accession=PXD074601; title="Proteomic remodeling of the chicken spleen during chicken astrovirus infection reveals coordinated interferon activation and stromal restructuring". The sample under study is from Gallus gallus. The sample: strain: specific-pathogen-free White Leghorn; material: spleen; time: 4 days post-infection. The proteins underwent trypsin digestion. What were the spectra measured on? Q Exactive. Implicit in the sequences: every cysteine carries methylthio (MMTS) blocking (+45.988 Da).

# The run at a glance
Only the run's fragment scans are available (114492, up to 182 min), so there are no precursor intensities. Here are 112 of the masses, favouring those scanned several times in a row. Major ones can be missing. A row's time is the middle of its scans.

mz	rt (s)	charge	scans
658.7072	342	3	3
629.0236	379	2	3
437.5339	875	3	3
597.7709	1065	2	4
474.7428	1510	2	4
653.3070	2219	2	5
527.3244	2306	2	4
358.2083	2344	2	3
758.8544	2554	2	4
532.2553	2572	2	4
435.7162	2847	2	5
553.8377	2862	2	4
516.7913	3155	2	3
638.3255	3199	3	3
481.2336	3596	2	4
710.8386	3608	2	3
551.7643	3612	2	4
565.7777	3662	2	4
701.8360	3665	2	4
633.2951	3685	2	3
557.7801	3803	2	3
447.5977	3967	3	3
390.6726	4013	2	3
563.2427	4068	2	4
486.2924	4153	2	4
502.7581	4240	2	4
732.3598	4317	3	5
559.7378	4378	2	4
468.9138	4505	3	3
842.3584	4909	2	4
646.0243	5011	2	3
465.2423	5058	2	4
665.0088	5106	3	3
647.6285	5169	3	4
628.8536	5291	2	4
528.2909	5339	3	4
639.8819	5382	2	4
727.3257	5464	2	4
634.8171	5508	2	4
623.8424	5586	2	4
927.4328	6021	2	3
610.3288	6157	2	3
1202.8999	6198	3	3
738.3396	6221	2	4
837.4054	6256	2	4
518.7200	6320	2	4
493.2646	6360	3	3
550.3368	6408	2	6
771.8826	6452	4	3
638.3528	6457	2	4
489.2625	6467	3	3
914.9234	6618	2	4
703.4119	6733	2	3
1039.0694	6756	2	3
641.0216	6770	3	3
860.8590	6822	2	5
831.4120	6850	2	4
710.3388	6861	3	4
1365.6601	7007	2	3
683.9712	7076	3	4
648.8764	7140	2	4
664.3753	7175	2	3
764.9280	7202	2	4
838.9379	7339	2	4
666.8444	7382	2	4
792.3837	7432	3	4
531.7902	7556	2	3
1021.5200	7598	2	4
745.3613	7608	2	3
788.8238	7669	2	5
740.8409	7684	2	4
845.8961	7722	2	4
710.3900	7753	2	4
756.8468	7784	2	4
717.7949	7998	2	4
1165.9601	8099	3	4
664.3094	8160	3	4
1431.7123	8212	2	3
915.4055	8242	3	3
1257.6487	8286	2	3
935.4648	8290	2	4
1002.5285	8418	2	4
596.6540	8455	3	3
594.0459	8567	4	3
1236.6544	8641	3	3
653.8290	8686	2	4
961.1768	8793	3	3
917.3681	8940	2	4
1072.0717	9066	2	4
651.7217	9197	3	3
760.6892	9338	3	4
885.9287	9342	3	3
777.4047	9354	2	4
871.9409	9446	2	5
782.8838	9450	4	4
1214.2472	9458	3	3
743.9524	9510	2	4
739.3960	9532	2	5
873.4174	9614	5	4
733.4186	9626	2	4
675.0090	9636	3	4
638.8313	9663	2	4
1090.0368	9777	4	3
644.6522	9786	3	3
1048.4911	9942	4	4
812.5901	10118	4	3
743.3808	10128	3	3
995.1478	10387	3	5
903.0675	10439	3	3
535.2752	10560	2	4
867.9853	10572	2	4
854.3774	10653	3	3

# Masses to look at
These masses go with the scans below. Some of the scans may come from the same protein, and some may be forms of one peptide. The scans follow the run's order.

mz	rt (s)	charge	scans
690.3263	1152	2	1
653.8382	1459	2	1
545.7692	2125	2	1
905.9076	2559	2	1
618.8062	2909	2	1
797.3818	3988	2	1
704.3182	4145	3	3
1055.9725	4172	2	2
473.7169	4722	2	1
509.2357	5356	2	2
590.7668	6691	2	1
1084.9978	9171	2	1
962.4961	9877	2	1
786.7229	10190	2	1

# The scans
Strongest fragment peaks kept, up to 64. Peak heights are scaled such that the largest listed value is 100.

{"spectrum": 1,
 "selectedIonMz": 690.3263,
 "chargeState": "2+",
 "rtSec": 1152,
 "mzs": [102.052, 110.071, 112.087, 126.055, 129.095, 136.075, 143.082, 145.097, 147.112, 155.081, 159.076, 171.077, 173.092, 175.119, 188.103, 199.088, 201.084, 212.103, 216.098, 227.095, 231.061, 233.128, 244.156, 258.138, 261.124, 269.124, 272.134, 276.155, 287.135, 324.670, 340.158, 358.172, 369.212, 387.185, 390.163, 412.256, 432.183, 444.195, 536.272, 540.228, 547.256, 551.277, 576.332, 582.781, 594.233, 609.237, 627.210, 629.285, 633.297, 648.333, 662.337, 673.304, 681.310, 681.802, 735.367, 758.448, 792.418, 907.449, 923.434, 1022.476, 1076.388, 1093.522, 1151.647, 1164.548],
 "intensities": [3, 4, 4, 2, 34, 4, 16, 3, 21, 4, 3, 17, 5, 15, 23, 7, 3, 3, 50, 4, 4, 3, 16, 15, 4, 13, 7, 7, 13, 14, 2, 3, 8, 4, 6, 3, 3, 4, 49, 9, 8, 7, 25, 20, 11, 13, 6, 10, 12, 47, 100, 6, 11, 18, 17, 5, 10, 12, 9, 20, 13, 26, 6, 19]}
Peak assignments: y1 at 147.112 | y2 at 276.155 | y4 at 536.272 | y6 at 792.418 | y7 at 907.449 | y8 at 1022.476 | y9 at 1093.522 | y9++ at 547.256 | y10 at 1164.548 | y10++ at 582.781 | y11++ at 633.297 | b2 at 216.098 | b3 at 287.135 | b4 at 358.172 | b3-H2O at 269.124 | b4-H2O at 340.158 | b9-H2O at 923.434 | a2 at 188.103 | p-H2O++ at 681.310 | p-NH3++ at 681.802 | AA internal at 143.082 | TA-CO internal at 145.097 | TA-H2O internal at 155.081 | TA internal at 173.092 | DD internal at 231.061 | PY-CO internal at 233.128 | PY internal at 261.124 | PYE internal at 390.163 | imm. Y at 136.075
Proposed peptides: {"NTAADDKQPYEK": "very high"}
Protein: High mobility group protein B1 (HMGB1, Q9YH06)

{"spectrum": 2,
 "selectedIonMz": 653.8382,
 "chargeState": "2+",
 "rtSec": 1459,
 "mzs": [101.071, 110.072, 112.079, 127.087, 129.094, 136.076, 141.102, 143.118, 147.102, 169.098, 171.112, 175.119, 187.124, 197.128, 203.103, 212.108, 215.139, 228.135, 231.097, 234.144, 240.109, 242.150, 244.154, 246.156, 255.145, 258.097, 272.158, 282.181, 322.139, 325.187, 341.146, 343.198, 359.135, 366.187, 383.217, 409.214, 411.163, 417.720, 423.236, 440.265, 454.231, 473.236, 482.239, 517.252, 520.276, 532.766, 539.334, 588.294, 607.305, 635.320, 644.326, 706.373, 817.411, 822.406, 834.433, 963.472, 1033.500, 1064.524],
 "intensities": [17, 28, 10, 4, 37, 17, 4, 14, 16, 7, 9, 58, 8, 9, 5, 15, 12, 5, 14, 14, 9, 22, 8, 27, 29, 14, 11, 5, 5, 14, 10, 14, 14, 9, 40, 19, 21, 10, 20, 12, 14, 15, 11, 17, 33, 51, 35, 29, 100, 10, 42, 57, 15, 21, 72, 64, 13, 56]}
Peak assignments: y1 at 175.119 | y2 at 246.156 | y3 at 383.217 | y4 at 520.276 | y5 at 607.305 | y6 at 706.373 | y7 at 834.433 | y7++ at 417.720 | y8 at 963.472 | y8++ at 482.239 | y9 at 1064.524 | y9++ at 532.766 | b3 at 242.150 | b4 at 343.198 | y3-NH3 at 366.187 | y7-NH3 at 817.411 | y8-H2O++ at 473.236 | b4-H2O at 325.187 | b5-H2O at 454.231 | a2 at 101.071 | p-H2O++ at 644.326 | GL-CO internal at 143.118 | GL internal at 171.112 | LT-H2O internal at 197.128 | TE-CO internal at 203.103 | LT internal at 215.139 | QV internal at 228.135 | TE internal at 231.097 | imm. H at 110.072
Proposed peptides: {"AGLTEQVSHHAR as its M+1 isotope": "very high"}
Protein: Atlastin GTPase 2 (ATL2, A0A8V0YZF6)

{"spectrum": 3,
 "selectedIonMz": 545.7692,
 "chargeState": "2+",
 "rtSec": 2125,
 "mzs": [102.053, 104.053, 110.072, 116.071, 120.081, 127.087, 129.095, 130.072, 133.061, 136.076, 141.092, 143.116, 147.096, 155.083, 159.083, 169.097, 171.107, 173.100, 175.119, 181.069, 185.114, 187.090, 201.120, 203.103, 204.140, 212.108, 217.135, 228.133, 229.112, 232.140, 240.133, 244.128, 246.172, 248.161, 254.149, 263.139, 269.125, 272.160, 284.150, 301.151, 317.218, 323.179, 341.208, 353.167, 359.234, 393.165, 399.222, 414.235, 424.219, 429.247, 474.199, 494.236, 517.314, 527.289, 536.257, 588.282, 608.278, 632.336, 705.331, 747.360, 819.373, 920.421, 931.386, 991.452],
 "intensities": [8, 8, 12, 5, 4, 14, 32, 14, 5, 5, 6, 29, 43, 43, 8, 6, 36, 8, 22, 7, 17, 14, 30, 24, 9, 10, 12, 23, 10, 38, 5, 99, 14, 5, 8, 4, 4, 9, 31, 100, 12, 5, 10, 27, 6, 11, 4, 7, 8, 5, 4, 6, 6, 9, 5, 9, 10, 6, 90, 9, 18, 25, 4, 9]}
Peak assignments: y1 at 175.119 | y2 at 232.140 | y4 at 494.236 | y5 at 608.278 | y6 at 705.331 | y6++ at 353.167 | y7 at 819.373 | y8 at 920.421 | y9 at 991.452 | b3 at 272.160 | b3-H2O at 254.149 | a2 at 143.116 | PNFD internal at 474.199 | imm. F at 120.081
Proposed peptides: {"VATNPNFDGR": "very high"}
Protein: Atlastin GTPase 2 (ATL2, A0A8V0YZF6)

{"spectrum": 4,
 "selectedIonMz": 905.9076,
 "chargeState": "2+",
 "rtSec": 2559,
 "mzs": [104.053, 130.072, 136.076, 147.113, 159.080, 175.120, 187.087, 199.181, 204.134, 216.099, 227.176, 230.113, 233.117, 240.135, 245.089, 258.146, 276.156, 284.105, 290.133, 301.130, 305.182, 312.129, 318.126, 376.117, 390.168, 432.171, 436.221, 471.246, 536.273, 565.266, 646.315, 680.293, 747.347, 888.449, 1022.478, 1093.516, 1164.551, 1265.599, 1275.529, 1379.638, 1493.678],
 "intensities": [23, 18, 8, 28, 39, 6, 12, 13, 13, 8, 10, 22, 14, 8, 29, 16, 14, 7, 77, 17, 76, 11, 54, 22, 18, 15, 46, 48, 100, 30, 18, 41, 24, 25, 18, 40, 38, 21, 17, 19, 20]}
Compared with scan 1, the neutral mass is about 431.16 Da heavier. Shared peaks include scan 1's y1, y2, y4, y8, y9 and y10.
Peak assignments: y1 at 147.113 | y2 at 276.156 | y4 at 536.273 | y8 at 1022.478 | y9 at 1093.516 | y10 at 1164.551 | y11 at 1265.599 | y12 at 1379.638 | y13 at 1493.678 | y13++ at 747.347 | b2 at 318.126 | b3 at 432.171 | y2-H2O at 258.146 | y5-H2O at 646.315 | a2 at 290.133 | NT internal at 216.099 | WN internal at 301.130 | PYE internal at 390.168 | imm. M at 104.053 | imm. Y at 136.076
Proposed peptides: {"MWNNTAADDKQPYEK": "very high"}
Protein: High mobility group protein B1 (HMGB1, Q9YH06)

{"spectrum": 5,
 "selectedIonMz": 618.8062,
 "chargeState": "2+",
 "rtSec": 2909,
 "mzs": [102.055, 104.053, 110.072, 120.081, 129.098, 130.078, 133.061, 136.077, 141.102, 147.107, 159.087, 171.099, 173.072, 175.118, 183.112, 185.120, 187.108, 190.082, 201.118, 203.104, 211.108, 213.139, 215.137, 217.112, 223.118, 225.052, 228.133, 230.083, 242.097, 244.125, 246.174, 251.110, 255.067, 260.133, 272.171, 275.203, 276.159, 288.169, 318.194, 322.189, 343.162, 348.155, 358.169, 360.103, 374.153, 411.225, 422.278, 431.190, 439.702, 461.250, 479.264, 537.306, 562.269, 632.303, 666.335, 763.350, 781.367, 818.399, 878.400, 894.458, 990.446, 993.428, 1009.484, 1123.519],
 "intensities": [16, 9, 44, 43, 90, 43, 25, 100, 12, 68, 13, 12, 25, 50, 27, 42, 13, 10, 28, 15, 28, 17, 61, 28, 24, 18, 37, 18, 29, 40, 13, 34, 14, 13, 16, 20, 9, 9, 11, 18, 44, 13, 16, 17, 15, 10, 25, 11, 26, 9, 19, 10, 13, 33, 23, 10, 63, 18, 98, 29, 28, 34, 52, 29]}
Peak assignments: y2 at 275.203 | y3 at 422.278 | y4 at 537.306 | y5 at 666.335 | y6 at 781.367 | y7 at 894.458 | y8 at 1009.484 | y9 at 1123.519 | y9++ at 562.269 | b2 at 228.133 | b3 at 343.162 | y6-H2O at 763.350 | b2-NH3 at 211.108 | DED internal at 360.103 | imm. E at 102.055 | imm. F at 120.081
Proposed peptides: {"LNDIDEDFKK": "very high"}
Protein: Atlastin GTPase 2 (ATL2, A0A8V0YZF6)

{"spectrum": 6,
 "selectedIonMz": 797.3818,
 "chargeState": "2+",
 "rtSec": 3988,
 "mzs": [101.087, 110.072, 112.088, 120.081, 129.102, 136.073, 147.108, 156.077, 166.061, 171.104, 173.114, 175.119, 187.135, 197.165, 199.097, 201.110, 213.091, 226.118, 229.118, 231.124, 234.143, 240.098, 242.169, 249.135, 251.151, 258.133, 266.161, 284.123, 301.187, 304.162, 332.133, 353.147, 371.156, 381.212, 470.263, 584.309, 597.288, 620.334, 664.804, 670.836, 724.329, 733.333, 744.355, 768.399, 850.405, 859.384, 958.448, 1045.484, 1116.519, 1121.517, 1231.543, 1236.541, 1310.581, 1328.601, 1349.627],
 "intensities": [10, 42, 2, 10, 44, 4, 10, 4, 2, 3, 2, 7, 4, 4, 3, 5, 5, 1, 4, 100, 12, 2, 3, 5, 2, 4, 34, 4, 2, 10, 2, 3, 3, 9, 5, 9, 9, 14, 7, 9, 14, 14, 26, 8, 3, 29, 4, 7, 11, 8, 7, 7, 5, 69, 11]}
Peak assignments: y2 at 234.143 | y3 at 381.212 | y5 at 597.288 | y6 at 744.355 | y7 at 859.384 | y8 at 958.448 | y9 at 1045.484 | y10 at 1116.519 | y11 at 1231.543 | y12 at 1328.601 | y12++ at 664.804 | y13++ at 733.333 | b2 at 266.161 | b8 at 850.405 | b13++ at 724.329 | y1-H2O at 129.102 | y12-H2O at 1310.581 | b2-NH3 at 249.135 | PDA internal at 284.123 | PDAS internal at 371.156 | imm. H at 110.072 | imm. F at 120.081
Proposed peptides: {"KHPDASVN[Deamidated]FSEFSK": "very high"}
Protein: High mobility group protein B1 (HMGB1, Q9YH06)

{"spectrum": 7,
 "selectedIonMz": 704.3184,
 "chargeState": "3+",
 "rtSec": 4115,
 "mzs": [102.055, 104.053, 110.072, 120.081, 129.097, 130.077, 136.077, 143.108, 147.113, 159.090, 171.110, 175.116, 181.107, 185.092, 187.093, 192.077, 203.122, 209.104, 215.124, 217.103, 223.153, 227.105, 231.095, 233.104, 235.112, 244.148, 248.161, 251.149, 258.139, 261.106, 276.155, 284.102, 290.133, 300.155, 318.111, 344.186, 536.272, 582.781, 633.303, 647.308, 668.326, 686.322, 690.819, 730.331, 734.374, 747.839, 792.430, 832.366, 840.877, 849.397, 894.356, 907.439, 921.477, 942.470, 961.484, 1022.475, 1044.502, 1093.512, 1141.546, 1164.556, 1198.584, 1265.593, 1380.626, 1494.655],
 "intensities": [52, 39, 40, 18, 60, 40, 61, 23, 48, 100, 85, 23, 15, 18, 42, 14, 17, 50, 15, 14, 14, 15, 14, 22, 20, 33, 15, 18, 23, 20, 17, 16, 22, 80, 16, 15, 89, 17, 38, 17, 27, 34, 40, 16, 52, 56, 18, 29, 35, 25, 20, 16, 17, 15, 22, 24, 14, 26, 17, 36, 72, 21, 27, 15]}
Relative to scan 4, this peptide measures about 300.13 Da heavier. The peaks in common include scan 4's y1, y2, y4, y8, y9, y10 and y11.
Peak assignments: y1 at 147.113 | y2 at 276.155 | y4 at 536.272 | y6 at 792.430 | y7 at 907.439 | y8 at 1022.475 | y9 at 1093.512 | y10 at 1164.556 | y10++ at 582.781 | y11 at 1265.593 | y11++ at 633.303 | y12 at 1380.626 | y12++ at 690.819 | y13 at 1494.655 | y13++ at 747.839 | y14++ at 840.877 | b2 at 171.110 | b3 at 300.155 | y5-NH3 at 647.308 | y14-NH3++ at 832.366 | GEM internal at 318.111 | imm. E at 102.055 | imm. M at 104.053 | imm. Y at 136.077 | imm. W at 159.090
Proposed peptides: {"LGEMWNN[Deamidated]TAADDKQPYEK": "very high"}
Protein: High mobility group protein B1 (HMGB1, Q9YH06)

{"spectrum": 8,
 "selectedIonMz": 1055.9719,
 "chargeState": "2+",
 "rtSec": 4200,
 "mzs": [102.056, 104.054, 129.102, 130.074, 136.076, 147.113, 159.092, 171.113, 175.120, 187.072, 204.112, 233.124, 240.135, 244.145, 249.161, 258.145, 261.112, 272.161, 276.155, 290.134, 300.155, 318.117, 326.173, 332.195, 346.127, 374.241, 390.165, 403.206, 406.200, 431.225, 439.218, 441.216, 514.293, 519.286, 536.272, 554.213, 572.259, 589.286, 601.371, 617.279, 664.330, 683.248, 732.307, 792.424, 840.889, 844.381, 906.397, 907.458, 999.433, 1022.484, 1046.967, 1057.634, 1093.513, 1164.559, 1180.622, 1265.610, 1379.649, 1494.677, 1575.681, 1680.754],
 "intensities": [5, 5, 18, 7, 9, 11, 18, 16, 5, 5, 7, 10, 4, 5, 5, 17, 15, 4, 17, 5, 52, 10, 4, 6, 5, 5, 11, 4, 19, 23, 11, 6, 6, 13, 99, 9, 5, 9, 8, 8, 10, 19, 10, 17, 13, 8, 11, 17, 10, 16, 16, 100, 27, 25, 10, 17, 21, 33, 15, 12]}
The same neutral mass as scan 7, in a different charge state. A modification may sit on another residue here, which would move the fragments between the two sites. Shared peaks include scan 7's y6, y7, y8, y9, y10, y11, y13 and y14++.
Peak assignments: y1 at 147.113 | y2 at 276.155 | y3 at 439.218 | y4 at 536.272 | y5 at 664.330 | y6 at 792.424 | y7 at 907.458 | y8 at 1022.484 | y9 at 1093.513 | y10 at 1164.559 | y11 at 1265.610 | y12 at 1379.649 | y13 at 1494.677 | y14 at 1680.754 | y14++ at 840.889 | y15++ at 906.397 | y17++ at 999.433 | b2 at 171.113 | b3 at 300.155 | b5 at 617.279 | b6 at 732.307 | b14 at 1575.681 | y1-H2O at 129.102 | y2-H2O at 258.145 | a3 at 272.161 | a5 at 589.286 | p-H2O++ at 1046.967 | GE internal at 187.072 | PYE internal at 390.165 | imm. E at 102.056 | imm. M at 104.054 | imm. Y at 136.076 | imm. W at 159.092
Proposed peptides: {"LGEMWN[Deamidated]NTAADDKQPYEK": "very high"}
Protein: High mobility group protein B1 (HMGB1, Q9YH06)

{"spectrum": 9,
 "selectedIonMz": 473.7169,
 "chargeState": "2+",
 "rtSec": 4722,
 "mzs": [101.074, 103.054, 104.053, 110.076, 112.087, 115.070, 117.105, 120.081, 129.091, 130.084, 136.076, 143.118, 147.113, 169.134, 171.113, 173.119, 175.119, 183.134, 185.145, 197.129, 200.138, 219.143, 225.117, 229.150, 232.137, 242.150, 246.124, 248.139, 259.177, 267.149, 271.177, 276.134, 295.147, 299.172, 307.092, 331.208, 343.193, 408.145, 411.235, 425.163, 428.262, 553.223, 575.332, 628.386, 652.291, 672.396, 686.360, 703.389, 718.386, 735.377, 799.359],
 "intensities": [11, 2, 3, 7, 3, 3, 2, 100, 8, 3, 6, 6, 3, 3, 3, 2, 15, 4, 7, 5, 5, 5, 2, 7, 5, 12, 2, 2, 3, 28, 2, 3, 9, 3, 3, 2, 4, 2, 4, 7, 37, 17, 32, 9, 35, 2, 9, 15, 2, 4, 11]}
Peak assignments: y1 at 175.119 | y3 at 425.163 | y4 at 553.223 | y5 at 652.291 | y6 at 799.359 | b2 at 295.147 | y2-NH3 at 307.092 | a2 at 267.149 | imm. R-NH3 at 112.087 | imm. F at 120.081
Proposed peptides: {"FFVQTCR": "very high"}
Protein: High mobility group protein B1 (HMGB1, Q9YH06) (or a close relative)

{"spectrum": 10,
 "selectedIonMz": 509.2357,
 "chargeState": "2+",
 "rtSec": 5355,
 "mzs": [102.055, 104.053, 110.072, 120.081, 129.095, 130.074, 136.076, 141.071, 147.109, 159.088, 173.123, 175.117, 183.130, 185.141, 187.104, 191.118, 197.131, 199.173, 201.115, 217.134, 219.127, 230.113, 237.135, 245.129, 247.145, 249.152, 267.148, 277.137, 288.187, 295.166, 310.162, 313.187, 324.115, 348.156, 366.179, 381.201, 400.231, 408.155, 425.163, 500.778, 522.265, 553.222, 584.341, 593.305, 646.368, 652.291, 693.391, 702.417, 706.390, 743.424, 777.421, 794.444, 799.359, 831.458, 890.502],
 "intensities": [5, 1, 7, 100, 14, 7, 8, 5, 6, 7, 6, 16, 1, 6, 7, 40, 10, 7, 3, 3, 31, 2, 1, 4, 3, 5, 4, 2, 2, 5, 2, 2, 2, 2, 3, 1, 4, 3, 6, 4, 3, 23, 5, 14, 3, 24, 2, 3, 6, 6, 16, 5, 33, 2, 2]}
Against scan 9, this peptide measures about 71.04 Da heavier. The peaks in common include that scan's y1, y3, y4, y5 and y6. Shifted by that mass: that scan's b2 to 366.179 (b3 here).
Peak assignments: y1 at 175.117 | y2 at 324.115 | y3 at 425.163 | y4 at 553.222 | y5 at 652.291 | y6 at 799.359 | b3 at 366.179 | b5 at 593.305 | a2 at 191.118 | QT internal at 230.113 | FV internal at 247.145 | FFVQ internal at 522.265 | imm. F at 120.081
Proposed peptides: {"AFFVQTCR": "very high"}
Protein: High mobility group protein B1 (HMGB1, Q9YH06) (or a close relative)

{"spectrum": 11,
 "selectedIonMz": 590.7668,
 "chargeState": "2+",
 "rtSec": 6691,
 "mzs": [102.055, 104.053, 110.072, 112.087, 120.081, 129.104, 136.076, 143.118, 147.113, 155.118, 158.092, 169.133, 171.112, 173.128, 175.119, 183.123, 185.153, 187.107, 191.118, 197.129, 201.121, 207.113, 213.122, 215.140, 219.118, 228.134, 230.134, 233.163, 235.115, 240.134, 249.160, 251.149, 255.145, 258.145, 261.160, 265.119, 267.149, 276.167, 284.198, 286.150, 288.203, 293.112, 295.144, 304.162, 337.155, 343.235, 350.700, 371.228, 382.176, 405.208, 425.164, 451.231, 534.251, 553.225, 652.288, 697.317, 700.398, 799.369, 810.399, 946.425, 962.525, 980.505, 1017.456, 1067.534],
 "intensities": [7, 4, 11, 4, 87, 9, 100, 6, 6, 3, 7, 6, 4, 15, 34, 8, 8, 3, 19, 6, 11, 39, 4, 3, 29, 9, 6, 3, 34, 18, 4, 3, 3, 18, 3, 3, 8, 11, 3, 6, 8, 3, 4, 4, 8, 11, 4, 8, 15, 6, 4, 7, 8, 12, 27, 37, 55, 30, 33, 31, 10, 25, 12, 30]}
Compared with scan 10, the neutral mass is about 163.06 Da heavier. The peaks in common include that scan's y1, y3, y4, y5 and y6.
Peak assignments: y1 at 175.119 | y3 at 425.164 | y4 at 553.225 | y5 at 652.288 | y6 at 799.369 | y7 at 946.425 | y8 at 1017.456 | b3 at 382.176 | y1-NH3 at 158.092 | a2 at 207.113 | VQ internal at 228.134 | FF-CO internal at 267.149 | FF internal at 295.144 | imm. R-NH3 at 112.087 | imm. F at 120.081 | imm. Y at 136.076
Proposed peptides: {"YAFFVQTCR": "very high"}
Protein: High mobility group protein B1 (HMGB1, Q9YH06) (or a close relative)

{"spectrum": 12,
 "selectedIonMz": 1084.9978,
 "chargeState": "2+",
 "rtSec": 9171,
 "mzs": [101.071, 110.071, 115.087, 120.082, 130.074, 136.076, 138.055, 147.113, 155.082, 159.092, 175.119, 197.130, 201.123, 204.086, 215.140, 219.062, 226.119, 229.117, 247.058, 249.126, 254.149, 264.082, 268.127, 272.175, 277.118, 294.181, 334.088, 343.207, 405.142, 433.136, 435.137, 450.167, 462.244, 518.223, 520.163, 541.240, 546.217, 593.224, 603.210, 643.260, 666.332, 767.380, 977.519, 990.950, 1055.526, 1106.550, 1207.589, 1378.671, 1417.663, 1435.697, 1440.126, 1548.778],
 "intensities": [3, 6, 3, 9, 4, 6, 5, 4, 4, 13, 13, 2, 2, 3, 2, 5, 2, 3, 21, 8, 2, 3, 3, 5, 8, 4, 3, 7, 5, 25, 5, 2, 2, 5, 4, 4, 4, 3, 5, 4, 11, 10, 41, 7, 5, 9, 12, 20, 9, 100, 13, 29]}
Peak assignments: y1 at 175.119 | y3 at 462.244 | y5 at 666.332 | y6 at 767.380 | y8 at 977.519 | y9 at 1106.550 | y12 at 1378.671 | y13 at 1435.697 | y14 at 1548.778 | y17++ at 990.950 | b4 at 435.137 | y13-H2O at 1417.663 | b3-H2O at 268.127 | b5-H2O at 603.210 | LT-H2O internal at 197.130 | LT internal at 215.140 | PC-CO internal at 219.062 | PC internal at 247.058 | SPC internal at 334.088 | PCW internal at 433.136 | SPCW internal at 520.163 | PCWI internal at 546.217 | imm. F at 120.082 | imm. W at 159.092
Proposed peptides: {"TSPCWIGGNTEPLTGFTWR": "very high"}
Protein: Atlastin GTPase 2 (ATL2, A0A8V0YZF6)

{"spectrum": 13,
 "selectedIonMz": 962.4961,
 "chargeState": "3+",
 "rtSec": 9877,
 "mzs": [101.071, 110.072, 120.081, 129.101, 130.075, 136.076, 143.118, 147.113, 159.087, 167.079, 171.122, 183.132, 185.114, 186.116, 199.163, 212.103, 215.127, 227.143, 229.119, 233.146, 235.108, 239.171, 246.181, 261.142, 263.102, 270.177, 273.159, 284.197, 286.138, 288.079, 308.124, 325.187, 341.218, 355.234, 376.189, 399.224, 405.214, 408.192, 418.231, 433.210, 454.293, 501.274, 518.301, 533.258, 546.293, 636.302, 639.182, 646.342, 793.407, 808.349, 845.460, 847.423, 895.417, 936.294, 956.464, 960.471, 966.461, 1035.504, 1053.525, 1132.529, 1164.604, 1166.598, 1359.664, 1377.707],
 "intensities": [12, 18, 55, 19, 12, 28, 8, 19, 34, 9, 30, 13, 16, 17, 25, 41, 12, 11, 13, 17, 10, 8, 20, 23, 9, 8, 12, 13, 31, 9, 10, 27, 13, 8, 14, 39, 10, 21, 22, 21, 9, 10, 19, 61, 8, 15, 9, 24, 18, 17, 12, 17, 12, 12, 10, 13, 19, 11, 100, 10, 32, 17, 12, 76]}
Peak assignments: none made
Proposed peptides: no confident match

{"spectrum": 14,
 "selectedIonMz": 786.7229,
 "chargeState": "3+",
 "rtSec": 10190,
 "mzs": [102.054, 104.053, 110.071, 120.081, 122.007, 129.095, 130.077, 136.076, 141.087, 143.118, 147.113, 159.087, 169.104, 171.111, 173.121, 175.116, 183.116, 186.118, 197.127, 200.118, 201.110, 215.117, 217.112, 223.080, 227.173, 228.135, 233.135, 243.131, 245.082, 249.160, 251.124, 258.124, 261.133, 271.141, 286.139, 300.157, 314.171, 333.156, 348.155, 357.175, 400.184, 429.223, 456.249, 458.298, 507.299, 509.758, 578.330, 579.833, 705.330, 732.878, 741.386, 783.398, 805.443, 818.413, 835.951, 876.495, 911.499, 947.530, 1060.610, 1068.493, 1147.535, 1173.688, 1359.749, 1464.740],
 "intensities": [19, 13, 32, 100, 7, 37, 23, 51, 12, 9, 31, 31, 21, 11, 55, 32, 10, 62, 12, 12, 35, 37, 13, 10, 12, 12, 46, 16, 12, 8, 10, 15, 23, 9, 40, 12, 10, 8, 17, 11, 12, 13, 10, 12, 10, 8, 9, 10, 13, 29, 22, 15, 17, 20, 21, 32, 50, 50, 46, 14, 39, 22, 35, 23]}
Peak assignments: y1 at 147.113 | y3++ at 197.127 | y4 at 507.299 | y5 at 578.330 | y6 at 741.386 | b5 at 705.330 | b6 at 818.413 | b8++ at 509.758 | b9 at 1147.535 | LEA internal at 314.171 | ANF internal at 333.156 | imm. E at 102.054 | imm. F at 120.081 | imm. Y at 136.076
Proposed peptides: {"RYQEQLEAEIDEIYANFVK": "very high"}
Protein: Atlastin GTPase 2 (ATL2, A0A8V0YZF6)

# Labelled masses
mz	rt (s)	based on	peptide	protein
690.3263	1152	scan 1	NTAADDKQPYEK	HMGB1
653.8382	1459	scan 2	AGLTEQVSHHAR as its M+1 isotope	ATL2
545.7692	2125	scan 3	VATNPNFDGR	ATL2
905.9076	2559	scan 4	MWNNTAADDKQPYEK	HMGB1
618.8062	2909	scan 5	LNDIDEDFKK	ATL2
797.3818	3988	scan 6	KHPDASVN[Deamidated]FSEFSK	HMGB1
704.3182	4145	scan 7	LGEMWNN[Deamidated]TAADDKQPYEK	HMGB1
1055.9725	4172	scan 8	LGEMWN[Deamidated]NTAADDKQPYEK	HMGB1
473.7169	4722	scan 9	FFVQTCR	HMGB1 (or a close relative)
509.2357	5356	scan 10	AFFVQTCR	HMGB1 (or a close relative)
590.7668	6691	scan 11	YAFFVQTCR	HMGB1 (or a close relative)
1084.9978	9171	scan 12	TSPCWIGGNTEPLTGFTWR	ATL2
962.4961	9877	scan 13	no label	-
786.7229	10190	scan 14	RYQEQLEAEIDEIYANFVK	ATL2

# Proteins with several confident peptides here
- Scans 1, 4, 6, 7, 8, 9, 10 and 11: 7 peptides of High mobility group protein B1 (HMGB1, Q9YH06). These scans cover residues 16-24, 30-43 and 129-146 of its 215 residues. 3 of the peptides could also come from a close relative.
- Scans 2, 3, 5, 12 and 14: 5 peptides of Atlastin GTPase 2 (ATL2, A0A8V0YZF6). These scans cover residues 138-156, 319-338, 459-477 and 584-595 of its 599 residues.